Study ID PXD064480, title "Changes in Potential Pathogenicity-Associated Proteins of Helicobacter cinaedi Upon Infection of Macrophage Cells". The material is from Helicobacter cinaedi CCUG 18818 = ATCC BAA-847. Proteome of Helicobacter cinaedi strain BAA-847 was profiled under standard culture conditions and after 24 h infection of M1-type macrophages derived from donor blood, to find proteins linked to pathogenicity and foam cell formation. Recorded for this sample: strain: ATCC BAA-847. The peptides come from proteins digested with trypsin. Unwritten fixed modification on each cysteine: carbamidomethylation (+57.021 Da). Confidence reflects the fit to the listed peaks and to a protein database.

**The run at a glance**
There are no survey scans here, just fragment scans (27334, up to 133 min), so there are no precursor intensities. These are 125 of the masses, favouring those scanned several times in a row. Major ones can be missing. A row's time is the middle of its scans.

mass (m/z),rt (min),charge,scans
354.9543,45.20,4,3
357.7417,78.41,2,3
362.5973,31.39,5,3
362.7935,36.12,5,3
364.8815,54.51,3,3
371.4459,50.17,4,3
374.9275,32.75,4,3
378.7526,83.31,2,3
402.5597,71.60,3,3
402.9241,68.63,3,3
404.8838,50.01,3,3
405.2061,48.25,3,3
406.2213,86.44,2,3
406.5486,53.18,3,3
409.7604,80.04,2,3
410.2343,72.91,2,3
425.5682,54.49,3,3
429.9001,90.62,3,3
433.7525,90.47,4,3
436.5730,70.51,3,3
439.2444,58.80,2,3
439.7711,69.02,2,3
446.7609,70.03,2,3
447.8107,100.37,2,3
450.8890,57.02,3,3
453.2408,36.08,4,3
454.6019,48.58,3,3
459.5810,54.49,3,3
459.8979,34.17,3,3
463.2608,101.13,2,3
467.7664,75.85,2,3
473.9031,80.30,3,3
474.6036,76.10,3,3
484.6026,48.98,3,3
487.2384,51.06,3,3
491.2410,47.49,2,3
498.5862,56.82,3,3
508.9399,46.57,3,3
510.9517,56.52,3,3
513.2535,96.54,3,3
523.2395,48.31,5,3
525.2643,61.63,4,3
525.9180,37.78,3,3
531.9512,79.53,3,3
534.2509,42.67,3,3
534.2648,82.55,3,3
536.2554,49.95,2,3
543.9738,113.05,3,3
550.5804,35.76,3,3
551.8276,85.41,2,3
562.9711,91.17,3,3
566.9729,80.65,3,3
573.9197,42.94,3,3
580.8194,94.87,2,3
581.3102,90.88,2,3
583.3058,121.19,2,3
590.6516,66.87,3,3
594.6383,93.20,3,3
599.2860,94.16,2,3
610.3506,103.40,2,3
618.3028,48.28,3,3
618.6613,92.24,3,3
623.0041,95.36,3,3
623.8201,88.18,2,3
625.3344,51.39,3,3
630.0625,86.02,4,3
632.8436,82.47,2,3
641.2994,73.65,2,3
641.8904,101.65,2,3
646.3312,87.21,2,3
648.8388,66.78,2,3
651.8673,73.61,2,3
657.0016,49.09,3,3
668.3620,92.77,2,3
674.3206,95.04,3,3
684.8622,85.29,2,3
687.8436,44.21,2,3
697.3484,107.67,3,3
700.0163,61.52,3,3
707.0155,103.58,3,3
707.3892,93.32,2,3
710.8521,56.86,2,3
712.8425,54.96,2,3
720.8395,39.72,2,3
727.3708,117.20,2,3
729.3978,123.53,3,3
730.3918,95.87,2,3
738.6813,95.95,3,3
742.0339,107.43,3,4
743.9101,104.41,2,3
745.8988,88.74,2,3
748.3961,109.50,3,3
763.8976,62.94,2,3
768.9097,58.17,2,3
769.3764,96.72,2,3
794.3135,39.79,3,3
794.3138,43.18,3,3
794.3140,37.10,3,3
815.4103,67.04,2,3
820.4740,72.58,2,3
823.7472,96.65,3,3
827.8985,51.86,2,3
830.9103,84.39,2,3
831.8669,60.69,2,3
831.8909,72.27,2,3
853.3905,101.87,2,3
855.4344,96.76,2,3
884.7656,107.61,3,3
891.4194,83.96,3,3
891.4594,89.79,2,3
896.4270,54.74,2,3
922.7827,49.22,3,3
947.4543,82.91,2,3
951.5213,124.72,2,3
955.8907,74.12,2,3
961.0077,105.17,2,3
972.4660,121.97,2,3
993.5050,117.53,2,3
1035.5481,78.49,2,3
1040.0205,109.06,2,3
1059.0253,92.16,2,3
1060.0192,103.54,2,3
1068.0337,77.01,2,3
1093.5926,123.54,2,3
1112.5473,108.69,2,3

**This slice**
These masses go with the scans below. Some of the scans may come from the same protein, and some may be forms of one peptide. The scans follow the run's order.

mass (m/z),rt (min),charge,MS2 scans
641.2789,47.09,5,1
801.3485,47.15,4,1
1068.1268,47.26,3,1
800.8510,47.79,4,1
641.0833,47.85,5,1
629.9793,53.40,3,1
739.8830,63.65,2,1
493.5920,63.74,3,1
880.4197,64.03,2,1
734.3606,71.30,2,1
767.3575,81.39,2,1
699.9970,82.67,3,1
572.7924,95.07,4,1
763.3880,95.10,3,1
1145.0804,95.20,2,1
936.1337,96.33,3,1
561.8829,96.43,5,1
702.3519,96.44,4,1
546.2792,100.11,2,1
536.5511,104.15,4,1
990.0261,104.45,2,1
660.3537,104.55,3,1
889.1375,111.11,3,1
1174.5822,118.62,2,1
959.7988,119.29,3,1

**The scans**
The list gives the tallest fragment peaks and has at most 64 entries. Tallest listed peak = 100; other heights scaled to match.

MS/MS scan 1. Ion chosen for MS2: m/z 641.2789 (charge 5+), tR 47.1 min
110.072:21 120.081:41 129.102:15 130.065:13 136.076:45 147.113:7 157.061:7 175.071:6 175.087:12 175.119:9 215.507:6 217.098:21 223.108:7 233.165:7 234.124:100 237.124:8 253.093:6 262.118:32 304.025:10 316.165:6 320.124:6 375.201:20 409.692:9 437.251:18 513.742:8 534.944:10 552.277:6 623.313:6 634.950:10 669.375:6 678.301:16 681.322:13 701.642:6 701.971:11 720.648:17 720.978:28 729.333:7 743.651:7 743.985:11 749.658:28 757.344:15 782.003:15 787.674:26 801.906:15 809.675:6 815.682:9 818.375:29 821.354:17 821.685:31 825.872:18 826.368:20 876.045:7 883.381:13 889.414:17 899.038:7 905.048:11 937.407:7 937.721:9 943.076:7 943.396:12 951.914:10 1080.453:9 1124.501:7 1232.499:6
Fragment matches:
175.119: y(1) +R
437.251: y(3) +VY
552.277: y(4) +D
681.322: y(5) +E
818.375: y(6) +H
409.692: y(6)++
889.414: y(7) +A
513.742: y(8)++ +H
678.301: y(13)++
757.344: y(15)++ +GT
825.872: y(16)++ +H
883.381: y(17)++ +D
951.914: y(18)++ +H
634.950: y(18)+++
701.642: y(20)+++ +AE
1080.453: y(21)++ +G
720.648: y(21)+++
749.658: y(22)+++ +S
821.685: y(24)+++ +TN(+0.98)
876.045: y(25)+++ +Y
905.048: y(26)+++ +S
943.076: y(27)+++ +N
262.118: b(2) +NF
375.201: b(3) +I
937.407: b(8)-H2O
943.396: b(18)-H2O++
234.124: a(2)
253.093: internal HD
110.072: imm H
120.081: imm F
136.076: imm Y
701.971: y(20)+++ iso1
720.978: y(21)+++ iso1
826.368: y(16)++ iso1
Sequences that fit: {"NFINSYTN(+0.98)SGAEHDHGTGGGGTHAHEDVYR as its M+1 isotope": 0.45, "NFIN(+0.98)SYTNSGAEHDHGTGGGGTHAHEDVYR as its M+1 isotope": 0.40, "anything else": 0.15}
Protein: TonB-dependent receptor (HCBAA847_1016, A0AAI8MMY8)

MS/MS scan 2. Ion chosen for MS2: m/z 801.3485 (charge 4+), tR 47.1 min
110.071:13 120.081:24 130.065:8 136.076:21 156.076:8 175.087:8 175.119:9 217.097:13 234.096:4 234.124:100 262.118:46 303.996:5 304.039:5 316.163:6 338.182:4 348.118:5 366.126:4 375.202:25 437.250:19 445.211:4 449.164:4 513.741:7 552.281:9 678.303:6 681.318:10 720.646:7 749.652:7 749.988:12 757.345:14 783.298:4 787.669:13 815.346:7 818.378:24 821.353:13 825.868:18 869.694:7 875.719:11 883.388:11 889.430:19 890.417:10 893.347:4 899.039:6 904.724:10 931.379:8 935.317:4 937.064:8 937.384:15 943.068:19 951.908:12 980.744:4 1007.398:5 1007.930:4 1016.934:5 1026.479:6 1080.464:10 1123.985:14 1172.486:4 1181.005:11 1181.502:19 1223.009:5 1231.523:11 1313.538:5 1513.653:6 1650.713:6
Fragment matches:
175.119: y(1) +R
338.182: y(2) +Y
437.250: y(3) +V
552.281: y(4) +D
681.318: y(5) +E
818.378: y(6) +H
889.430: y(7) +A
445.211: y(7)++
1026.479: y(8) +H
513.741: y(8)++
678.303: y(13)++
1513.653: y(15) +GT
757.345: y(15)++
1650.713: y(16) +H
825.868: y(16)++
883.388: y(17)++ +D
951.908: y(18)++ +H
1080.464: y(21)++ +GAE
720.646: y(21)+++
1123.985: y(22)++ +S
749.652: y(22)+++
1181.005: y(23)++ +N
787.669: y(23)+++
1231.523: y(24)++ +T
821.353: y(24)+++
875.719: y(25)+++ +Y
904.724: y(26)+++ +S
943.068: y(27)+++ +N(+0.98)
980.744: y(28)+++ +I
262.118: b(2) +NF
375.202: b(3) +I
1007.930: y(19)-NH3++
1172.486: y(23)-NH3++
1223.009: y(24)-NH3++
234.124: a(2)
348.118: internal N(+0.98)SY-H2O
366.126: internal N(+0.98)SY
110.071: imm H
120.081: imm F
136.076: imm Y
749.988: y(22)+++ iso1
1181.502: y(23)++ iso1
Sequences that fit: {"NFIN(+0.98)SYTNSGAEHDHGTGGGGTHAHEDVYR as its M+1 isotope": 0.70, "NFINSYTN(+0.98)SGAEHDHGTGGGGTHAHEDVYR as its M+1 isotope": 0.10, "NFINSYTNSGAEHDHGTGGGGTHAHEDVYR as its M+2 isotope": 0.05}
The extra dalton could be deamidation or an isotope peak.
Protein: TonB-dependent receptor (HCBAA847_1016, A0AAI8MMY8)

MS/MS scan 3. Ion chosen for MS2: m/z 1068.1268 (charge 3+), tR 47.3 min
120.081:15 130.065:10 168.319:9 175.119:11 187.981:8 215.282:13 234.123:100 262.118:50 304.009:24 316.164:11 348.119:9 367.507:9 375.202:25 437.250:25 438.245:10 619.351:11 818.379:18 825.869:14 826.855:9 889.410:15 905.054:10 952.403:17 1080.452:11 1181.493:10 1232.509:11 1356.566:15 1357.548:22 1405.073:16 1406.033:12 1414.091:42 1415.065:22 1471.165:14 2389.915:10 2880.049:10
Fragment matches:
175.119: y(1) +R
437.250: y(3) +VY
818.379: y(6) +HED
889.410: y(7) +A
825.869: y(16)++
1080.452: y(21)++
1356.566: y(26)++
1414.091: y(27)++ +N(+0.98)
262.118: b(2) +NF
375.202: b(3) +I
952.403: b(18)++
1405.073: y(27)-H2O++
234.123: a(2)
120.081: imm F
Sequences that fit: {"NFIN(+0.98)SYTNSGAEHDHGTGGGGTHAHEDVYR as its M+1 isotope": 0.50, "NFINSYTN(+0.98)SGAEHDHGTGGGGTHAHEDVYR as its M+1 isotope": 0.40}
Protein: TonB-dependent receptor (HCBAA847_1016, A0AAI8MMY8)

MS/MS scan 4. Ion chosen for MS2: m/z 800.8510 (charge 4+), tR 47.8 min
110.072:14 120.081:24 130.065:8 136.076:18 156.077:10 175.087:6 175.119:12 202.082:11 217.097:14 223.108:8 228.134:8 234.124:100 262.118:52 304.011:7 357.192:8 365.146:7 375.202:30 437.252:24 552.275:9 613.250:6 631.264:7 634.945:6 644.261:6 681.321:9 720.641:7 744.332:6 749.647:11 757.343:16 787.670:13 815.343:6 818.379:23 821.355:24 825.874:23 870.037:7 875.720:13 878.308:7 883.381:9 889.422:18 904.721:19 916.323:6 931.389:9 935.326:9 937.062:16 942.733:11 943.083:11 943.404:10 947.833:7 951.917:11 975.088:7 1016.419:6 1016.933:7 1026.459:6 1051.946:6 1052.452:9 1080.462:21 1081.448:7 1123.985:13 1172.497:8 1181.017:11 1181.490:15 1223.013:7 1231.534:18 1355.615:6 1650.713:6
Fragment matches:
175.119: y(1) +R
437.252: y(3) +VY
552.275: y(4) +D
681.321: y(5) +E
818.379: y(6) +H
889.422: y(7) +A
1026.459: y(8) +H
1355.615: y(13)
757.343: y(15)++ +GT
1650.713: y(16) +H
825.874: y(16)++
883.381: y(17)++ +D
1016.419: y(19)++ +EH
1051.946: y(20)++ +A
1080.462: y(21)++ +G
720.641: y(21)+++
1123.985: y(22)++ +S
749.647: y(22)+++
1181.017: y(23)++ +N
787.670: y(23)+++
1231.534: y(24)++ +T
821.355: y(24)+++
875.720: y(25)+++ +Y
904.721: y(26)+++ +S
942.733: y(27)+++ +N
262.118: b(2) +NF
375.202: b(3) +I
951.917: b(18)++
634.945: b(18)+++
1172.497: y(23)-NH3++
1223.013: y(24)-NH3++
357.192: b(3)-H2O
1081.448: b(10)-NH3
943.404: b(18)-NH3++
234.124: a(2)
202.082: internal NS
228.134: internal IN
365.146: internal NSY
110.072: imm H
120.081: imm F
136.076: imm Y
1052.452: y(20)++ iso1
Sequences that fit: {"NFINSYTNSGAEHDHGTGGGGTHAHEDVYR": 0.99}
Protein: TonB-dependent receptor (HCBAA847_1016, A0AAI8MMY8)

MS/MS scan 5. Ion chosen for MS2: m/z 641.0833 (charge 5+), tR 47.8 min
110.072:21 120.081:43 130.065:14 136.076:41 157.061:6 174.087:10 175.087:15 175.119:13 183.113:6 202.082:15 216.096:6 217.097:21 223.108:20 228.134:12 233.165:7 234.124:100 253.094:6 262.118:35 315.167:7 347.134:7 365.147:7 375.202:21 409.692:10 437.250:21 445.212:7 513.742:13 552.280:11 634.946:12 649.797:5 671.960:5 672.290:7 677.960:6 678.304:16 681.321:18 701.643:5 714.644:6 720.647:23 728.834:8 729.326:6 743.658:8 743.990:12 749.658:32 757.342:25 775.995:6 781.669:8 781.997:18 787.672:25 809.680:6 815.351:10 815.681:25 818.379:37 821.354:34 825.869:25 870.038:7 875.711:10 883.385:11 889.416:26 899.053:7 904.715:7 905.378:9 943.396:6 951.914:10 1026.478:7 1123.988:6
Fragment matches:
175.119: y(1) +R
437.250: y(3) +VY
552.280: y(4) +D
681.321: y(5) +E
818.379: y(6) +H
409.692: y(6)++
889.416: y(7) +A
445.212: y(7)++
1026.478: y(8) +H
513.742: y(8)++
649.797: y(12)++
678.304: y(13)++ +G
728.834: y(14)++ +T
757.342: y(15)++ +G
825.869: y(16)++ +H
883.385: y(17)++ +D
677.960: y(19)+++ +EH
701.643: y(20)+++ +A
720.647: y(21)+++ +G
1123.988: y(22)++ +S
749.658: y(22)+++
787.672: y(23)+++ +N
821.354: y(24)+++ +T
875.711: y(25)+++ +Y
904.715: y(26)+++ +S
262.118: b(2) +NF
375.202: b(3) +I
943.396: b(18)-NH3++
234.124: a(2)
174.087: internal NS-CO
202.082: internal NS
216.096: internal TN
228.134: internal IN
253.094: internal HD
315.167: internal INS
347.134: internal NSY-H2O
365.147: internal NSY
110.072: imm H
120.081: imm F
136.076: imm Y
Sequences that fit: {"NFINSYTNSGAEHDHGTGGGGTHAHEDVYR as its M+1 isotope": 0.98}
Protein: TonB-dependent receptor (HCBAA847_1016, A0AAI8MMY8)

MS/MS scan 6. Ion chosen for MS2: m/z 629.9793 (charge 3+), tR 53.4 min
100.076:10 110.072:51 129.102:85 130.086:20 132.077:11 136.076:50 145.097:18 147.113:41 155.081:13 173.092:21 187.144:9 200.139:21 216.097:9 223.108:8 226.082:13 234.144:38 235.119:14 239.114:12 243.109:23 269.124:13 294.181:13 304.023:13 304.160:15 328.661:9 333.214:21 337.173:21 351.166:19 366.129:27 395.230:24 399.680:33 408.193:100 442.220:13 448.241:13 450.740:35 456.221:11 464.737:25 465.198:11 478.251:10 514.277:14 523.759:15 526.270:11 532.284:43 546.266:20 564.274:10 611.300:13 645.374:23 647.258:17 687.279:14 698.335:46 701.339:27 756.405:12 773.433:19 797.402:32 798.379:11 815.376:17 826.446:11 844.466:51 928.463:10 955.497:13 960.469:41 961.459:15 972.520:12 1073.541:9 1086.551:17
Fragment matches:
147.113: y(1) +K
234.144: y(2) +S
333.214: y(3) +V
448.241: y(4) +D
611.300: y(5) +Y
698.335: y(6) +S
797.402: y(7) +V
960.469: y(8) +Y
1073.541: y(9) +I
564.274: b(5)
701.339: b(6) +H
351.166: b(6)++
815.376: b(7) +N
408.193: b(7)++
928.463: b(8) +I
464.737: b(8)++
546.266: b(9)++ +Y
129.102: y(1)-H2O
130.086: y(1)-NH3
399.680: b(7)-NH3++
456.221: b(8)-NH3++
216.097: internal NT
239.114: internal TH
366.129: internal SYD
465.198: internal VSYD
110.072: imm H
136.076: imm Y
Sequences that fit: {"KGYNTHNIYVSYDVSK": 0.99}
Protein: TonB-dependent receptor (HCBAA847_1016, A0AAI8MMY8)

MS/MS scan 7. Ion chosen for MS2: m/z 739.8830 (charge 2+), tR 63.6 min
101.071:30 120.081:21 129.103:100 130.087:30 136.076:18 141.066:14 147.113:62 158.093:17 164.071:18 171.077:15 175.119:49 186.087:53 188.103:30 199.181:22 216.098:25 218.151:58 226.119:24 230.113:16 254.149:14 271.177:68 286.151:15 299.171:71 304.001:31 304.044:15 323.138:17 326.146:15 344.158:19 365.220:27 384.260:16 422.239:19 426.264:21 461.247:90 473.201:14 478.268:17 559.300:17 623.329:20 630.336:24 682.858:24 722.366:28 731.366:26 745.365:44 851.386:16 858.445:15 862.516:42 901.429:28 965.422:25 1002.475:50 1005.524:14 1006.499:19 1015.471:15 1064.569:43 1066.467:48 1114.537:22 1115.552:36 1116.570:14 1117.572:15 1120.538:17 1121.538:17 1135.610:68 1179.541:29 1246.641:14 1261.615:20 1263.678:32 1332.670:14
Fragment matches:
147.113: y(1) +K
218.151: y(2) +A
365.220: y(3) +F
862.516: y(7)
1064.569: y(9) +SD
1135.610: y(10) +A
1263.678: y(11) +Q
682.858: y(12)++ +T
216.098: b(2) +NT
344.158: b(3) +Q
1015.471: b(9)
1114.537: b(10) +V
1261.615: b(11) +F
1332.670: b(12) +A
129.103: y(1)-H2O
130.087: y(1)-NH3
559.300: y(10)-H2O++
1246.641: y(11)-NH3
623.329: y(11)-H2O++
326.146: b(3)-H2O
188.103: a(2)
731.366: precursor-NH3++
101.071: imm Q
120.081: imm F
Sequences that fit: {"NTQASDLREVFAK": 0.99}
Protein: TonB-dependent receptor (HCBAA847_1016, A0AAI8MMY8)
Apparently also in the isolation window: GGAILTNDEELM(+15.99)AK, 2+, precursor 739.36. Ions: b(3) 186.087, b(4) 299.171, y(4) 478.268, y(7) 851.386, y(8) 965.422, y(9) 1066.467

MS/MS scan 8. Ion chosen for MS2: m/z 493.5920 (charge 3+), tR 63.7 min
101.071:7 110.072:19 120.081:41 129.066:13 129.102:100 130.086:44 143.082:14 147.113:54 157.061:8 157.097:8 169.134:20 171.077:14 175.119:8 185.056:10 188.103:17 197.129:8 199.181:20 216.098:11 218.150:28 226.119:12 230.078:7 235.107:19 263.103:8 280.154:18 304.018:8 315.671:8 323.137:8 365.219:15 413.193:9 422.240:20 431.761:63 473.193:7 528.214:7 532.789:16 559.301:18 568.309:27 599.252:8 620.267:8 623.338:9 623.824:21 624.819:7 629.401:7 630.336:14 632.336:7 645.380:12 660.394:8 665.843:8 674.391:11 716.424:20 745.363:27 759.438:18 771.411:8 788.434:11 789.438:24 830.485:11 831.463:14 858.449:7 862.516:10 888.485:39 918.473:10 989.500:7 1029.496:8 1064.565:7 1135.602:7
Same neutral mass as scan 7, at another charge and at about the same time. The peaks in common include that scan's b(2), y(1), y(2), y(3), y(7), y(9) and y(10).
Fragment matches:
147.113: y(1) +K
218.150: y(2) +A
365.219: y(3) +F
862.516: y(7)
431.761: y(7)++
1064.565: y(9) +SD
532.789: y(9)++
1135.602: y(10) +A
568.309: y(10)++
632.336: y(11)++ +Q
216.098: b(2) +NT
129.102: y(1)-H2O
130.086: y(1)-NH3
559.301: y(10)-H2O++
623.338: y(11)-H2O++
623.824: y(11)-NH3++
188.103: a(2)
101.071: imm Q
120.081: imm F
Sequences that fit: {"NTQASDLREVFAK": 0.99}
Protein: TonB-dependent receptor (HCBAA847_1016, A0AAI8MMY8)

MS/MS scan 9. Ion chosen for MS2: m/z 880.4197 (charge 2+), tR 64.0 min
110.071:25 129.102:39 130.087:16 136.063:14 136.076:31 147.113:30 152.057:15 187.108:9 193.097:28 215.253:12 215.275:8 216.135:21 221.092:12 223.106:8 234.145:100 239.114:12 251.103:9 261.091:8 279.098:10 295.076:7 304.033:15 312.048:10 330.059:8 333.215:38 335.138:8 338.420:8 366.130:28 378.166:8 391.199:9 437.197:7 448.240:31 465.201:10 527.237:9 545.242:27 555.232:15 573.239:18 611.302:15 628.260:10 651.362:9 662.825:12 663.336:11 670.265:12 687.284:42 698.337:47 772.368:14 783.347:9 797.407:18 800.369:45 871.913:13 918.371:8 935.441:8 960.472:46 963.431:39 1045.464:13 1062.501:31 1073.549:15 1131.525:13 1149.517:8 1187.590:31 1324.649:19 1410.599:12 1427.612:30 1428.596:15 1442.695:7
Compared with scan 6, this peptide measures about 128.09 Da lighter. Shared peaks include scan 6's y(2), y(3), y(4), y(5), y(6), y(7), y(8) and y(9). Shifted by that mass: scan 6's b(6) to 573.239 (b(5) here), b(7) to 687.284 (b(6) here), b(8) to 800.369 (b(7) here).
Fragment matches:
147.113: y(1) +K
234.145: y(2) +S
333.215: y(3) +V
448.240: y(4) +D
611.302: y(5) +Y
698.337: y(6) +S
797.407: y(7) +V
960.472: y(8) +Y
1073.549: y(9) +I
1187.590: y(10) +N
1324.649: y(11) +H
662.825: y(11)++
221.092: b(2) +GY
335.138: b(3) +N
573.239: b(5) +TH
687.284: b(6) +N
800.369: b(7) +I
963.431: b(8) +Y
1062.501: b(9) +V
1149.517: b(10) +S
1427.612: b(12) +YD
129.102: y(1)-H2O
130.087: y(1)-NH3
216.135: y(2)-H2O
555.232: b(5)-H2O
670.265: b(6)-NH3
783.347: b(7)-NH3
1045.464: b(9)-NH3
1131.525: b(10)-H2O
1410.599: b(12)-NH3
193.097: a(2)
545.242: a(5)
772.368: a(7)
935.441: a(8)
871.913: precursor-NH3++
187.108: internal VS
223.106: internal SY-CO
239.114: internal TH
251.103: internal SY
279.098: internal YD
366.130: internal SYD
378.166: internal YDV
391.199: internal NIY
465.201: internal VSYD
110.071: imm H
136.076: imm Y
Sequences that fit: {"GYNTHNIYVSYDVSK": 0.99}
Protein: TonB-dependent receptor (HCBAA847_1016, A0AAI8MMY8)

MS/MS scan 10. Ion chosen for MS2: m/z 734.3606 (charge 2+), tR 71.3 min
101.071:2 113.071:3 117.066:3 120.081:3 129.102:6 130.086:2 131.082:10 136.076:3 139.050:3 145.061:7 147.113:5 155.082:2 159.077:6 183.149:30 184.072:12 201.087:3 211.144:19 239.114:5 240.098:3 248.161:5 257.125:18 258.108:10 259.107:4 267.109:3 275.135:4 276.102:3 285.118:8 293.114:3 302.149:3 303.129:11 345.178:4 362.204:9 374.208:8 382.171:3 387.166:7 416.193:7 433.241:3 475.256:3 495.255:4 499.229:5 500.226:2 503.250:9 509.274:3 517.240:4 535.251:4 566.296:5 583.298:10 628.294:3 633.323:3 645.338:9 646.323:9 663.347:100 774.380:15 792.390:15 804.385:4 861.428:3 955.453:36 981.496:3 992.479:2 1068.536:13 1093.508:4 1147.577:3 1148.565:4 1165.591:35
Fragment matches:
147.113: y(1) +K
248.161: y(2) +T
362.204: y(3) +N
509.274: y(4) +F
566.296: y(5) +G
663.347: y(6) +P
792.390: y(7) +E
955.453: y(8) +Y
1068.536: y(9) +L
1165.591: y(10) +P
583.298: y(10)++
145.061: b(2) +GS
303.129: b(4) +GT
129.102: y(1)-H2O
130.086: y(1)-NH3
345.178: y(3)-NH3
645.338: y(6)-H2O
646.323: y(6)-NH3
774.380: y(7)-H2O
1147.577: y(10)-H2O
1148.565: y(10)-NH3
184.072: b(3)-H2O
285.118: b(4)-H2O
382.171: b(5)-H2O
495.255: b(6)-H2O
117.066: a(2)
275.135: a(4)
131.082: internal GT-CO
155.082: internal PG
159.077: internal GT
183.149: internal PL-CO
211.144: internal PL
293.114: internal YE
302.149: internal PGF
374.208: internal PLY
416.193: internal PGFN
475.256: internal TPLY
503.250: internal PLYE
517.240: internal PGFNT
120.081: imm F
136.076: imm Y
Sequences that fit: {"GSGTPLYEPGFNTK": 0.99}
Protein: TonB-dependent receptor (HCBAA847_1016, A0AAI8MMY8)
Apparently also in the isolation window: GAM(+15.99)VTMDIAESAQK, 2+, precursor 734.34. Ions: b(3) 276.102, y(4) 433.241, y(6) 633.323, y(8) 861.428, y(9) 992.479

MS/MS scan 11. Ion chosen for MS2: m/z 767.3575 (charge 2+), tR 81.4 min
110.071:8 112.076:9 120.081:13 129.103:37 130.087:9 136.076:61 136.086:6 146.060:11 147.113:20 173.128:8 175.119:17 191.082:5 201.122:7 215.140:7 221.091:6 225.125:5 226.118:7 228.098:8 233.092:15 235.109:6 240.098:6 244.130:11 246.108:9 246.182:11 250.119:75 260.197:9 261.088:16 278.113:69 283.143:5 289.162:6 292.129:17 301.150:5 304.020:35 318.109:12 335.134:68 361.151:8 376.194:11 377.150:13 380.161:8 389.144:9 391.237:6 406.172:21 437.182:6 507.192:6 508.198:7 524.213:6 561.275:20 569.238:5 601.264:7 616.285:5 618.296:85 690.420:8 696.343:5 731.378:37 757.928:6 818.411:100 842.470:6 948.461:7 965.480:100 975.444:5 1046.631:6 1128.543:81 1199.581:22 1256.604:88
Fragment matches:
175.119: y(1) +R
289.162: y(2) +N
376.194: y(3) +S
561.275: y(5) +GQ
618.296: y(6) +G
731.378: y(7) +I
818.411: y(8) +S
965.480: y(9) +F
1128.543: y(10) +Y
1199.581: y(11) +A
1256.604: y(12) +G
278.113: b(2) +NY
335.134: b(3) +G
406.172: b(4) +A
569.238: b(5) +Y
601.264: y(6)-NH3
948.461: y(9)-NH3
261.088: b(2)-NH3
318.109: b(3)-NH3
389.144: b(4)-NH3
250.119: a(2)
173.128: internal SI-CO
201.122: internal SI
221.091: internal YG
235.109: internal AY
292.129: internal YGA
120.081: imm F
136.076: imm Y
Sequences that fit: {"NYGAYFSIGGQSNR": 0.99}
Protein: TonB-dependent receptor (HCBAA847_1016, A0AAI8MMY8)

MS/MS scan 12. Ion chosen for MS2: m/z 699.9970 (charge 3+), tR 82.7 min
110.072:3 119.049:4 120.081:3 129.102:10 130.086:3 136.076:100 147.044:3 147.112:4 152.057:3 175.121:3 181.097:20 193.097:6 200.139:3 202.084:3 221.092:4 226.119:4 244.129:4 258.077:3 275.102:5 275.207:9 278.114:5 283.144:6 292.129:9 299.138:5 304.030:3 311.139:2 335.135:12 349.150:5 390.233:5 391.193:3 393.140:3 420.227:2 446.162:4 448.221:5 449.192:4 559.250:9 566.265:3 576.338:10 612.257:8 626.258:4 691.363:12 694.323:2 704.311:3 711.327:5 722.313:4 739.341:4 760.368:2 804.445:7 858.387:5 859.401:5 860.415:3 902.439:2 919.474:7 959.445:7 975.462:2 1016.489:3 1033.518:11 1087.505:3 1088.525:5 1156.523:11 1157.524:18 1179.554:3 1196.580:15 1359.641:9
Fragment matches:
147.112: y(1) +K
275.207: y(2) +K
390.233: y(3) +D
576.338: y(5) +SV
691.363: y(6) +D
804.445: y(7) +I
919.474: y(8) +D
1033.518: y(9) +N
1196.580: y(10) +Y
1359.641: y(11) +Y
292.129: b(2) +YQ
349.150: b(3) +G
626.258: b(5) +YN
739.341: b(6) +L
129.102: y(1)-H2O
130.086: y(1)-NH3
902.439: y(8)-NH3
1016.489: y(9)-NH3
1179.554: y(10)-NH3
959.445: y(16)-NH3++
275.102: b(2)-NH3
722.313: b(6)-NH3
694.323: precursor-NH3+++
193.097: internal GY-CO
221.092: internal GY
244.129: internal DK
278.114: internal YN
335.135: internal GYN
393.140: internal YND
448.221: internal GYNL
136.076: imm Y
Sequences that fit: {"YQGYNLYYNDIDSVDKK": 0.99}
Protein: TonB-dependent receptor (HCBAA847_1016, A0AAI8MMY8)

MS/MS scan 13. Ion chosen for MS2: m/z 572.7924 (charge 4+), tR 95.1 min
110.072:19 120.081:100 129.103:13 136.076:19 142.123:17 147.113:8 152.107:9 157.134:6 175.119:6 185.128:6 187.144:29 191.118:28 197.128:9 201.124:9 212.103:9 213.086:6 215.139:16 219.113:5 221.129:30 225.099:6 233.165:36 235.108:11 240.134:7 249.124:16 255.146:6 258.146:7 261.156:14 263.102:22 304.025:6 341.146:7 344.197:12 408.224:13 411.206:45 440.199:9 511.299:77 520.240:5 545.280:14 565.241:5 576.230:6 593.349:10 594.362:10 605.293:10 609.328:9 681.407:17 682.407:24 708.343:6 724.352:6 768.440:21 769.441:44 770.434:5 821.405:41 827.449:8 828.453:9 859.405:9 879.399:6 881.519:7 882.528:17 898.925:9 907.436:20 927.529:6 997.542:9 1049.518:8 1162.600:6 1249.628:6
Fragment matches:
147.113: y(1) +K
261.156: y(2) +N
408.224: y(3) +F
545.280: y(4) +H
708.343: y(5) +Y
1049.518: y(8) +NLN
1162.600: y(9) +L
1249.628: y(10) +S
907.436: y(15)++
605.293: y(15)+++
215.139: b(2) +LT
129.103: y(1)-H2O
898.925: y(15)-NH3++
197.128: b(2)-H2O
344.197: b(3)-H2O
187.144: a(2)
341.146: internal PNE
110.072: imm H
120.081: imm F
136.076: imm Y
Sequences that fit: {"LTFLPNESHSLNLNYHFNK": 0.99}
Protein: TonB-dependent receptor (HCBAA847_1016, A0AAI8MMY8)
Apparently also in the isolation window: FDLSGIPAAPR, 2+, precursor 572.31. Ions: y(1) 175.119, b(2) 263.102, y(5) 511.299, b(5) 520.240, y(7) 681.407, y(8) 768.440, y(9) 881.519

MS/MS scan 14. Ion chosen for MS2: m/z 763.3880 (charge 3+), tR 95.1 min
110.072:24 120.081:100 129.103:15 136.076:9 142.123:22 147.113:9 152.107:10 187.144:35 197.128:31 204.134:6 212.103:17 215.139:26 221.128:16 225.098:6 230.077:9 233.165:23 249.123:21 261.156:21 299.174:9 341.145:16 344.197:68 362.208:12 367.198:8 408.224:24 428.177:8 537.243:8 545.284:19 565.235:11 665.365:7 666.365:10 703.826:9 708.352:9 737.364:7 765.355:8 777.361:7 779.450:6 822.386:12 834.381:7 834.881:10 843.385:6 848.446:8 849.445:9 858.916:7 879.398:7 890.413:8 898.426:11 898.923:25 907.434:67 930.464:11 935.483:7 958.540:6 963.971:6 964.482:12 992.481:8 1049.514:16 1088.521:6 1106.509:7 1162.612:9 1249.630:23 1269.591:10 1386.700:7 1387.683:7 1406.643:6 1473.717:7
The same neutral mass as scan 13, at another charge and at about the same time. The peaks in common include scan 13's y(2), y(3), y(4), y(5), y(8), y(9), y(10) and y(15)++.
Fragment matches:
147.113: y(1) +K
261.156: y(2) +N
408.224: y(3) +F
545.284: y(4) +H
708.352: y(5) +Y
822.386: y(6) +N
935.483: y(7) +L
1049.514: y(8) +N
1162.612: y(9) +L
1249.630: y(10) +S
1386.700: y(11) +H
1473.717: y(12) +S
737.364: y(12)++
858.916: y(14)++ +NE
907.434: y(15)++ +P
963.971: y(16)++ +L
215.139: b(2) +LT
362.208: b(3) +F
129.103: y(1)-H2O
898.426: y(15)-H2O++
898.923: y(15)-NH3++
197.128: b(2)-H2O
344.197: b(3)-H2O
187.144: a(2)
212.103: internal PN
221.128: internal TF-CO
225.098: internal SH
249.123: internal TF
341.145: internal PNE
428.177: internal PNES
565.235: internal PNESH
110.072: imm H
120.081: imm F
136.076: imm Y
Sequences that fit: {"LTFLPNESHSLNLNYHFNK": 0.99}
Protein: TonB-dependent receptor (HCBAA847_1016, A0AAI8MMY8)

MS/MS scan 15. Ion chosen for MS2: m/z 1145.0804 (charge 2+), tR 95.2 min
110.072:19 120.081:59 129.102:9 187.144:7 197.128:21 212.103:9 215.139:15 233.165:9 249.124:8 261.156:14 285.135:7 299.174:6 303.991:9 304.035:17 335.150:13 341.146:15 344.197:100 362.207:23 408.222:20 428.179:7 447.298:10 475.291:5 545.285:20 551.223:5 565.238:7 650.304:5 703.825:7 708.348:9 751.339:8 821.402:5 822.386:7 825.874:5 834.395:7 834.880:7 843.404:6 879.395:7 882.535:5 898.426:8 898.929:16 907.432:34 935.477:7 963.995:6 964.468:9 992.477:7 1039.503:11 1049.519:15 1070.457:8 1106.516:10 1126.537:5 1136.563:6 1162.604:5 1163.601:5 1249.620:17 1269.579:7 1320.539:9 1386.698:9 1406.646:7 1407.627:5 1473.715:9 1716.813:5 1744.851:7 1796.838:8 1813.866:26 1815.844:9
Fragment matches:
261.156: y(2) +NK
408.222: y(3) +F
545.285: y(4) +H
708.348: y(5) +Y
822.386: y(6) +N
935.477: y(7) +L
1049.519: y(8) +N
1162.604: y(9) +L
1249.620: y(10) +S
1386.698: y(11) +H
1473.715: y(12) +S
1716.813: y(14) +NE
1813.866: y(15) +P
907.432: y(15)++
963.995: y(16)++ +L
215.139: b(2) +LT
362.207: b(3) +F
475.291: b(4) +L
1039.503: b(9)
1126.537: b(10) +S
129.102: y(1)-H2O
1796.838: y(15)-NH3
898.426: y(15)-H2O++
898.929: y(15)-NH3++
197.128: b(2)-H2O
344.197: b(3)-H2O
187.144: a(2)
447.298: a(4)
212.103: internal PN
249.124: internal TF
285.135: internal HF
341.146: internal PNE
428.179: internal PNES
565.238: internal PNESH
110.072: imm H
120.081: imm F
1163.601: y(9) iso1
Sequences that fit: {"LTFLPNESHSLNLNYHFNK as its M+1 isotope": 0.99}
Protein: TonB-dependent receptor (HCBAA847_1016, A0AAI8MMY8)

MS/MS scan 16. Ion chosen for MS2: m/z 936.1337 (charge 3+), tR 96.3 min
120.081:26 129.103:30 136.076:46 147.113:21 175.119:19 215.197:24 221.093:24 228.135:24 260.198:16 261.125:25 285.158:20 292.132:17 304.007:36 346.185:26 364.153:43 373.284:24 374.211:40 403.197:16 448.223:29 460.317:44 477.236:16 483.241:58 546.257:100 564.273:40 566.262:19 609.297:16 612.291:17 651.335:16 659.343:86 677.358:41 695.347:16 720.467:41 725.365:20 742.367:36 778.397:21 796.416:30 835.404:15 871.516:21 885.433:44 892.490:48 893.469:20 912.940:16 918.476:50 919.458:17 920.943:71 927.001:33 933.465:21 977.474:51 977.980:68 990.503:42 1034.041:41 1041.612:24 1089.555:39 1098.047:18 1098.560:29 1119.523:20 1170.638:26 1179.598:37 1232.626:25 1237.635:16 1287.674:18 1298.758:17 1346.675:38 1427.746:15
Fragment matches:
175.119: y(1) +R
346.185: y(3) +GN
483.241: y(4) +H
612.291: y(5) +E
725.365: y(6) +L
796.416: y(7) +A
933.465: y(8) +H
990.503: y(9) +G
1119.523: y(10) +E
1232.626: y(11) +L
1346.675: y(12) +N
742.367: y(13)++ +H
885.433: y(16)++ +SQA
920.943: y(17)++ +A
977.474: y(18)++ +I
1034.041: y(19)++ +L
1098.047: y(20)++ +Q
1179.598: y(21)++ +Y
221.093: b(2) +YG
448.223: b(4) +LN
778.397: y(7)-H2O
1089.555: y(20)-NH3++
835.404: b(7)-NH3
285.158: internal GLN
136.076: imm Y
977.980: y(18)++ iso1
Sequences that fit: {"YGLNYQLIASQAHNLEGHALEHGNR as its M+1 isotope": 0.99}
Protein: TonB-dependent receptor (HCBAA847_1016, A0AAI8MMY8)

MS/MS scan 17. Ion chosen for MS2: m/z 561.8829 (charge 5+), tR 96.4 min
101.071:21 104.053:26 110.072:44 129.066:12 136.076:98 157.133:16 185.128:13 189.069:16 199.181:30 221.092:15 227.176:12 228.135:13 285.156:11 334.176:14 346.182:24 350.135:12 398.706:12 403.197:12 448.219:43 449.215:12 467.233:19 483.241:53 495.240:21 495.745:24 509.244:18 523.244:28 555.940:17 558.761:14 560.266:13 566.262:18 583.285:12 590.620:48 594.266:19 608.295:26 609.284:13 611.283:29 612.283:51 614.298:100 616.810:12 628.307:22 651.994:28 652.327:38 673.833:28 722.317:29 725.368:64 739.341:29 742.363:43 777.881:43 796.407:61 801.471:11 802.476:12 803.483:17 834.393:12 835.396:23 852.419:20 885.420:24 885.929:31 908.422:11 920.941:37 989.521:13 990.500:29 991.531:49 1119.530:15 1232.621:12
Fragment matches:
346.182: y(3) +GNR
483.241: y(4) +H
612.283: y(5) +E
725.368: y(6) +L
796.407: y(7) +A
398.706: y(7)++
467.233: y(8)++ +H
495.745: y(9)++ +G
1119.530: y(10) +E
560.266: y(10)++
1232.621: y(11) +L
616.810: y(11)++
673.833: y(12)++ +N
742.363: y(13)++ +H
495.240: y(13)+++
777.881: y(14)++ +A
885.420: y(16)++ +SQ
590.620: y(16)+++
920.941: y(17)++ +A
614.298: y(17)+++
651.994: y(18)+++ +I
221.092: b(2) +YG
334.176: b(3) +L
448.219: b(4) +N
611.283: b(5) +Y
739.341: b(6) +Q
852.419: b(7) +L
608.295: y(11)-NH3++
722.317: b(6)-NH3
835.396: b(7)-NH3
583.285: a(5)
157.133: internal IA-CO
185.128: internal IA
199.181: internal LI-CO
227.176: internal LI
228.135: internal LN
285.156: internal GLN
101.071: imm Q
110.072: imm H
136.076: imm Y
652.327: y(18)+++ iso1
885.929: y(16)++ iso1
Sequences that fit: {"YGLNYQLIASQAHNLEGHALEHGNR": 0.99}
Protein: TonB-dependent receptor (HCBAA847_1016, A0AAI8MMY8)

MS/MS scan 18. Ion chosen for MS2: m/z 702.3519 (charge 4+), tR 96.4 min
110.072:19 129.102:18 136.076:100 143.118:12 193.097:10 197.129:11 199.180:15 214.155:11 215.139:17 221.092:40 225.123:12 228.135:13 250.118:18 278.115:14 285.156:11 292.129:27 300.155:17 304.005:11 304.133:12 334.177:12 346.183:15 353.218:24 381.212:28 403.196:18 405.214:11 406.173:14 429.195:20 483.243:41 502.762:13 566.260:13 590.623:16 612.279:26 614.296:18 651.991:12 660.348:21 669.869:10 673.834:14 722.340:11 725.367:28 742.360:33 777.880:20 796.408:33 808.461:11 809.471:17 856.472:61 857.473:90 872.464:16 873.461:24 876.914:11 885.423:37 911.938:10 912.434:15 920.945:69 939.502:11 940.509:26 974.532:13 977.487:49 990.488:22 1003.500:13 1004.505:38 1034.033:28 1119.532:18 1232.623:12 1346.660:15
Fragment matches:
346.183: y(3) +GNR
483.243: y(4) +H
612.279: y(5) +E
725.367: y(6) +L
796.408: y(7) +A
990.488: y(9) +GH
1119.532: y(10) +E
1232.623: y(11) +L
1346.660: y(12) +N
673.834: y(12)++
742.360: y(13)++ +H
777.880: y(14)++ +A
885.423: y(16)++ +SQ
590.623: y(16)+++
920.945: y(17)++ +A
614.296: y(17)+++
977.487: y(18)++ +I
651.991: y(18)+++
1034.033: y(19)++ +L
221.092: b(2) +YG
334.177: b(3) +L
876.914: y(16)-NH3++
911.938: y(17)-H2O++
912.434: y(17)-NH3++
193.097: a(2)
228.135: internal LN
250.118: internal NY-CO
278.115: internal NY
285.156: internal GLN
292.129: internal YQ
300.155: internal LEG
405.214: internal YQL
406.173: internal NYQ
110.072: imm H
136.076: imm Y
Sequences that fit: {"YGLNYQLIASQAHNLEGHALEHGNR as its M+1 isotope": 0.98}
Protein: TonB-dependent receptor (HCBAA847_1016, A0AAI8MMY8)

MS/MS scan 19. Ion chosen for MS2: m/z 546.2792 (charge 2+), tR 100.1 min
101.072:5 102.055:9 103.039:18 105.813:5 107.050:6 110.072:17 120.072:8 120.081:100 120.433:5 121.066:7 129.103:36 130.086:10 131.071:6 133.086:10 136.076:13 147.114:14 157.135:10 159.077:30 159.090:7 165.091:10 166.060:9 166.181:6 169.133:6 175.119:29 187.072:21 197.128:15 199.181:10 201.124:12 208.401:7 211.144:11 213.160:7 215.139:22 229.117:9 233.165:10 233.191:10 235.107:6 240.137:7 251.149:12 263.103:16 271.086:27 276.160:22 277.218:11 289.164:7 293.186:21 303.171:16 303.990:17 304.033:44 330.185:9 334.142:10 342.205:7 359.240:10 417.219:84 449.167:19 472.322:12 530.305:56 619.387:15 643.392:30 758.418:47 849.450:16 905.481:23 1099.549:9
Fragment matches:
175.119: y(1) +R
289.164: y(2) +N
417.219: y(4) +GA
530.305: y(5) +L
643.392: y(6) +L
758.418: y(7) +D
905.481: y(8) +F
187.072: b(2) +N(+0.98)A
334.142: b(3) +F
449.167: b(4) +D
159.077: a(2)
201.124: internal DL-CO
229.117: internal DL
235.107: internal FD-CO
263.103: internal FD
342.205: internal DLL
120.081: imm F
Sequences that fit: {"N(+0.98)AFDLLGANR": 0.98}
Protein: TonB-dependent receptor (HCBAA847_1016, A0AAI8MMY8)

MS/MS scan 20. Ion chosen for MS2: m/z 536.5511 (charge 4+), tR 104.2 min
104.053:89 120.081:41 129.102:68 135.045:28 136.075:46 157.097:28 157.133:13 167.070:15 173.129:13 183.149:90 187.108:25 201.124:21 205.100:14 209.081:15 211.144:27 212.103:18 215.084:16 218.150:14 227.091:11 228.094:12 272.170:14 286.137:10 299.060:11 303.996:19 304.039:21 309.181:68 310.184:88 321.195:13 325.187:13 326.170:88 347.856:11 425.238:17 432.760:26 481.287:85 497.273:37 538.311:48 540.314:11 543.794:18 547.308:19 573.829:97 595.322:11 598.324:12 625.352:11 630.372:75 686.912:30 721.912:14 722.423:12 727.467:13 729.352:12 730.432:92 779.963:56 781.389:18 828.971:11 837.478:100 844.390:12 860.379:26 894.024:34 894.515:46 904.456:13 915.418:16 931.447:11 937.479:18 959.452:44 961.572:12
Fragment matches:
272.170: y(2) +PR
727.467: y(6)
432.760: y(7)++ +H
961.572: y(8) +P
481.287: y(8)++
321.195: y(8)+++
538.311: y(9)++ +N
573.829: y(10)++ +A
630.372: y(11)++ +L
686.912: y(12)++ +L
730.432: y(13)++ +S
779.963: y(14)++ +V
837.478: y(15)++ +D
894.024: y(16)++ +L
721.912: y(13)-NH3++
828.971: y(15)-NH3++
173.129: internal SL-CO
183.149: internal PL-CO
187.108: internal VS
201.124: internal SL
211.144: internal PL
212.103: internal NP
326.170: internal PLD
425.238: internal PLDV
625.352: internal PLDVSL
104.053: imm M
Sequences that fit: {"GAMPLDVSLLANPHSLVRPR": 0.99}
Protein: TonB-dependent receptor (HCBAA847_1016, A0AAI8MMY8)

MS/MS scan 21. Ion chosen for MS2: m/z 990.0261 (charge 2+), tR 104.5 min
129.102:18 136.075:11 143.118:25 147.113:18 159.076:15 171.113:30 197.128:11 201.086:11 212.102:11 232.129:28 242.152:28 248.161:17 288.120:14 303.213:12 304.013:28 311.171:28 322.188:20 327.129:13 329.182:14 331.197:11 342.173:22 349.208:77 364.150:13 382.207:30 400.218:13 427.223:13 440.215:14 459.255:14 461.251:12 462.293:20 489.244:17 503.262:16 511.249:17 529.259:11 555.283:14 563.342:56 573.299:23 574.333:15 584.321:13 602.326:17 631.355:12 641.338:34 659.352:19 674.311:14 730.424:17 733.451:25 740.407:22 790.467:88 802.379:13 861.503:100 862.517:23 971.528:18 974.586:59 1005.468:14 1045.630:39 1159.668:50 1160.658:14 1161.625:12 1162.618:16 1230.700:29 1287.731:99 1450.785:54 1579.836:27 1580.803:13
Fragment matches:
147.113: y(1) +K
248.161: y(2) +T
349.208: y(3) +T
462.293: y(4) +I
563.342: y(5) +T
733.451: y(7) +GI
790.467: y(8) +G
861.503: y(9) +A
974.586: y(10) +L
1045.630: y(11) +A
1159.668: y(12) +N
1230.700: y(13) +A
1287.731: y(14) +G
1450.785: y(15) +Y
1579.836: y(16) +E
171.113: b(2) +GL
242.152: b(3) +A
329.182: b(4) +S
400.218: b(5) +A
529.259: b(6) +E
1005.468: b(11)
129.102: y(1)-H2O
331.197: y(3)-H2O
311.171: b(4)-H2O
382.207: b(5)-H2O
511.249: b(6)-H2O
674.311: b(7)-H2O
802.379: b(9)-H2O
143.118: a(2)
159.076: internal AS
201.086: internal AE
288.120: internal SAE
364.150: internal AEY
136.075: imm Y
Sequences that fit: {"GLASAEYGANALAGGITITTK": 0.99}
Protein: TonB-dependent receptor (HCBAA847_1016, A0AAI8MMY8)

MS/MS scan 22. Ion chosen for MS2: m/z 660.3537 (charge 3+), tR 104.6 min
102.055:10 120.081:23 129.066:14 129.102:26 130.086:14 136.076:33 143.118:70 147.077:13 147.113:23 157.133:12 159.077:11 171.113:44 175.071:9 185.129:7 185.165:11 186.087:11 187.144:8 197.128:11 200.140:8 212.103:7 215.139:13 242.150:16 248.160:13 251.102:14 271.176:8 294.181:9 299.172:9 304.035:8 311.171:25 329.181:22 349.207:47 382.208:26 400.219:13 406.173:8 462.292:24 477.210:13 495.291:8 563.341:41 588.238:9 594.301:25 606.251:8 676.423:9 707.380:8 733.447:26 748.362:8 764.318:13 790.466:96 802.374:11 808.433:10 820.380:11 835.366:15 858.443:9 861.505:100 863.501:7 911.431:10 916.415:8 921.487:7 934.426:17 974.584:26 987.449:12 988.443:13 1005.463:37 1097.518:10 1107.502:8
Same neutral mass as scan 21, at another charge and at about the same time. The peaks in common include that scan's y(2), y(3), y(4), y(5), y(7), y(8), y(9) and y(10).
Fragment matches:
147.113: y(1) +K
248.160: y(2) +T
349.207: y(3) +T
462.292: y(4) +I
563.341: y(5) +T
676.423: y(6) +I
733.447: y(7) +G
790.466: y(8) +G
861.505: y(9) +A
974.584: y(10) +L
171.113: b(2) +GL
242.150: b(3) +A
329.181: b(4) +S
400.219: b(5) +A
820.380: b(9)
934.426: b(10) +N
1005.463: b(11) +A
129.102: y(1)-H2O
130.086: y(1)-NH3
311.171: b(4)-H2O
382.208: b(5)-H2O
802.374: b(9)-H2O
916.415: b(10)-H2O
987.449: b(11)-H2O
988.443: b(11)-NH3
143.118: a(2)
129.066: internal GA
157.133: internal LA-CO
159.077: internal AS
185.129: internal LA
186.087: internal AN
187.144: internal IT-CO
197.128: internal IT-H2O
215.139: internal IT
299.172: internal NAL
406.173: internal YGAN
102.055: imm E
136.076: imm Y
Sequences that fit: {"GLASAEYGANALAGGITITTK": 0.99}
Protein: TonB-dependent receptor (HCBAA847_1016, A0AAI8MMY8)

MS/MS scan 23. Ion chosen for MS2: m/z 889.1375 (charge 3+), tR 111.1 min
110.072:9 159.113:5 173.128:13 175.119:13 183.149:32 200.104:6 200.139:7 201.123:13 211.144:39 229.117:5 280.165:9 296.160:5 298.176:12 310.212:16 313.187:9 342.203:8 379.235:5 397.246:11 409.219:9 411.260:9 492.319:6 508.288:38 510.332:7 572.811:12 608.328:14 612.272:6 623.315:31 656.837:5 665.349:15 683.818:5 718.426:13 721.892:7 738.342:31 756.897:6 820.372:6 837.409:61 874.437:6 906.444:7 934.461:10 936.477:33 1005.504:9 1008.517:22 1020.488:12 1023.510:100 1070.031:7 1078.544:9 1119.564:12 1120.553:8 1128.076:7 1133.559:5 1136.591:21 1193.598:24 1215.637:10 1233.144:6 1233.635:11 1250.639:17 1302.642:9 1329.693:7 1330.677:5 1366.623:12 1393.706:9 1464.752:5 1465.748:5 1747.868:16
Fragment matches:
175.119: y(1) +R
508.288: y(4) +SFV
623.315: y(5) +D
738.342: y(6) +D
837.409: y(7) +V
936.477: y(8) +V
1023.510: y(9) +S
1136.591: y(10) +I
1250.639: y(11) +N
1747.868: y(16)
874.437: y(16)++
1078.544: y(20)++
1128.076: y(21)++ +V
1233.144: y(23)++ +PL
201.123: b(2) +LS
298.176: b(3) +P
411.260: b(4) +L
510.332: b(5) +V
1005.504: y(9)-H2O
1119.564: y(10)-NH3
1070.031: y(20)-NH3++
280.165: b(3)-H2O
492.319: b(5)-H2O
756.897: b(15)-NH3++
173.128: a(2)
183.149: internal PL-CO
211.144: internal PL
310.212: internal PLV
397.246: internal SPLV
409.219: internal SIAH
612.272: internal PTNNAN
110.072: imm H
1233.635: y(23)++ iso1
Sequences that fit: {"LSPLVSIAHPTNNANISVVDDSFVR": 0.99}
Protein: TonB-dependent receptor (HCBAA847_1016, A0AAI8MMY8)

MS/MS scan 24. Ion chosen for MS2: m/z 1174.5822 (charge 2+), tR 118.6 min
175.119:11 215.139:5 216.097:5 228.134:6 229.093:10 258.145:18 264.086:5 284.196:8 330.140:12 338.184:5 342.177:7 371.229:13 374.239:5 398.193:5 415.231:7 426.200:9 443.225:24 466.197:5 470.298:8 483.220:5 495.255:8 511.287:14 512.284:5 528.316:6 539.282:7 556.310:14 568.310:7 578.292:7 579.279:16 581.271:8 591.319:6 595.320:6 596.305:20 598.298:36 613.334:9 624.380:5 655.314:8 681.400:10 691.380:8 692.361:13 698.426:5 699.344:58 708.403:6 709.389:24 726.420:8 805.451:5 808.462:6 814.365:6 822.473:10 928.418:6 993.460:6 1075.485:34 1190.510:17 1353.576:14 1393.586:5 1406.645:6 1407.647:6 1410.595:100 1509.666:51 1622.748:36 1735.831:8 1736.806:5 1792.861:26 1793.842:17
Fragment matches:
175.119: y(1) +R
338.184: y(2) +Y
598.298: y(4) +PY
699.344: y(5) +T
928.418: y(7) +ND
1075.485: y(8) +F
1190.510: y(9) +D
1353.576: y(10) +Y
1410.595: y(11) +G
1509.666: y(12) +V
1622.748: y(13) +L
1735.831: y(14) +L
1792.861: y(15) +G
215.139: b(2) +IT
443.225: b(4) +NN
556.310: b(5) +L
613.334: b(6) +G
726.420: b(7) +L
581.271: y(4)-NH3
426.200: b(4)-NH3
539.282: b(5)-NH3
595.320: b(6)-H2O
596.305: b(6)-NH3
708.403: b(7)-H2O
709.389: b(7)-NH3
822.473: b(8)-NH3
415.231: a(4)
528.316: a(5)
216.097: internal TN
228.134: internal NL
229.093: internal NN
284.196: internal LGL
330.140: internal TNN
342.177: internal NNL
Sequences that fit: {"ITNNLGLLVGYDFNDTPYYR": 0.99}
Protein: TonB-dependent receptor (HCBAA847_1016, A0AAI8MMY8)

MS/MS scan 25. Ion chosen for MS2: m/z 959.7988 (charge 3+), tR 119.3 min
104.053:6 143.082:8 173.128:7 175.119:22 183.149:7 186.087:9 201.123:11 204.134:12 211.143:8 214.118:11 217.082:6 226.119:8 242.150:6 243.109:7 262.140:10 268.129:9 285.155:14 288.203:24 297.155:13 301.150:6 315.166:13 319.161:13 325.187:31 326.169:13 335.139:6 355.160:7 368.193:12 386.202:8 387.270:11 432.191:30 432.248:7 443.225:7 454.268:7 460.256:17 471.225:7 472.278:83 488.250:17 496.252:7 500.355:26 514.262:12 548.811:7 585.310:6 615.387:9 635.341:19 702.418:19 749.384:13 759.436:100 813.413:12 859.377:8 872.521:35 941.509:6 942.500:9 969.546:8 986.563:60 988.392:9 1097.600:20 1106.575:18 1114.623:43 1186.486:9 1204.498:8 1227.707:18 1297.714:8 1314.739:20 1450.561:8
Fragment matches:
175.119: y(1) +R
288.203: y(2) +L
387.270: y(3) +V
500.355: y(4) +L
615.387: y(5) +D
702.418: y(6) +S
759.436: y(7) +G
872.521: y(8) +L
986.563: y(9) +N
1114.623: y(10) +Q
1227.707: y(11) +L
1314.739: y(12) +S
143.082: b(2) +AA
214.118: b(3) +A
315.166: b(4) +T
386.202: b(5) +A
514.262: b(6) +Q
859.377: b(9) +SEE
1204.498: b(12) +ESE
1450.561: b(14) +MD
969.546: y(9)-NH3
1097.600: y(10)-NH3
548.811: y(10)-H2O++
1297.714: y(12)-NH3
297.155: b(4)-H2O
368.193: b(5)-H2O
496.252: b(6)-H2O
1186.486: b(12)-H2O
173.128: internal LS-CO
201.123: internal LS
217.082: internal SE
242.150: internal LQ
243.109: internal QN
285.155: internal NLG
301.150: internal TAQ
443.225: internal SLQN
104.053: imm M
Sequences that fit: {"AAATAQSEEESEMDLSLQNLGSDLVLR": 0.99}
Protein: TonB-dependent receptor (HCBAA847_1016, A0AAI8MMY8)

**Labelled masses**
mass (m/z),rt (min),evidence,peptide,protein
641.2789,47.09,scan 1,NFINSYTN(+0.98)SGAEHDHGTGGGGTHAHEDVYR as its M+1 isotope (uncertain),TonB-dependent receptor (A0AAI8MMY8)
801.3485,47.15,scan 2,NFIN(+0.98)SYTNSGAEHDHGTGGGGTHAHEDVYR as its M+1 isotope (uncertain),TonB-dependent receptor (A0AAI8MMY8)
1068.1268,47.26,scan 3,NFIN(+0.98)SYTNSGAEHDHGTGGGGTHAHEDVYR as its M+1 isotope (uncertain),TonB-dependent receptor (A0AAI8MMY8)
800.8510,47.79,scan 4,NFINSYTNSGAEHDHGTGGGGTHAHEDVYR,TonB-dependent receptor (A0AAI8MMY8)
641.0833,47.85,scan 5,NFINSYTNSGAEHDHGTGGGGTHAHEDVYR as its M+1 isotope,TonB-dependent receptor (A0AAI8MMY8)
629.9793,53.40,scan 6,KGYNTHNIYVSYDVSK,TonB-dependent receptor (A0AAI8MMY8)
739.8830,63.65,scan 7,NTQASDLREVFAK,TonB-dependent receptor (A0AAI8MMY8)
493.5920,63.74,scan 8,NTQASDLREVFAK,TonB-dependent receptor (A0AAI8MMY8)
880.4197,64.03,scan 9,GYNTHNIYVSYDVSK,TonB-dependent receptor (A0AAI8MMY8)
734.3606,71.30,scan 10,GSGTPLYEPGFNTK,TonB-dependent receptor (A0AAI8MMY8)
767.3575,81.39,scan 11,NYGAYFSIGGQSNR,TonB-dependent receptor (A0AAI8MMY8)
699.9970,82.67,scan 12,YQGYNLYYNDIDSVDKK,TonB-dependent receptor (A0AAI8MMY8)
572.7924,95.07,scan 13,LTFLPNESHSLNLNYHFNK,TonB-dependent receptor (A0AAI8MMY8)
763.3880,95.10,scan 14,LTFLPNESHSLNLNYHFNK,TonB-dependent receptor (A0AAI8MMY8)
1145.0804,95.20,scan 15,LTFLPNESHSLNLNYHFNK as its M+1 isotope,TonB-dependent receptor (A0AAI8MMY8)
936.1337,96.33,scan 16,YGLNYQLIASQAHNLEGHALEHGNR as its M+1 isotope,TonB-dependent receptor (A0AAI8MMY8)
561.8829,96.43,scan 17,YGLNYQLIASQAHNLEGHALEHGNR,TonB-dependent receptor (A0AAI8MMY8)
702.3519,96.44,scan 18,YGLNYQLIASQAHNLEGHALEHGNR as its M+1 isotope,TonB-dependent receptor (A0AAI8MMY8)
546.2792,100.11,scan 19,N(+0.98)AFDLLGANR,TonB-dependent receptor (A0AAI8MMY8)
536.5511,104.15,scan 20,GAMPLDVSLLANPHSLVRPR,TonB-dependent receptor (A0AAI8MMY8)
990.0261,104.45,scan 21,GLASAEYGANALAGGITITTK,TonB-dependent receptor (A0AAI8MMY8)
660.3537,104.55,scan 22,GLASAEYGANALAGGITITTK,TonB-dependent receptor (A0AAI8MMY8)
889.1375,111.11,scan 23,LSPLVSIAHPTNNANISVVDDSFVR,TonB-dependent receptor (A0AAI8MMY8)
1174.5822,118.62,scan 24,ITNNLGLLVGYDFNDTPYYR,TonB-dependent receptor (A0AAI8MMY8)
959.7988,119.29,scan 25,AAATAQSEEESEMDLSLQNLGSDLVLR,TonB-dependent receptor (A0AAI8MMY8)

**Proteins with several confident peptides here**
- Scans 1, 2, 3, 4, 5, 6, 7, 8, 9, 10, 11, 12, 13, 14, 15, 16, 17, 18, 19, 20, 21, 22, 23, 24 and 25: 15 peptides of TonB-dependent receptor (HCBAA847_1016, A0AAI8MMY8). These scans cover residues 56-93, 154-198, 210-229, 250-268, 328-354, 364-388, 462-481, 514-543, 627-658 and 688-701 of its 708 residues.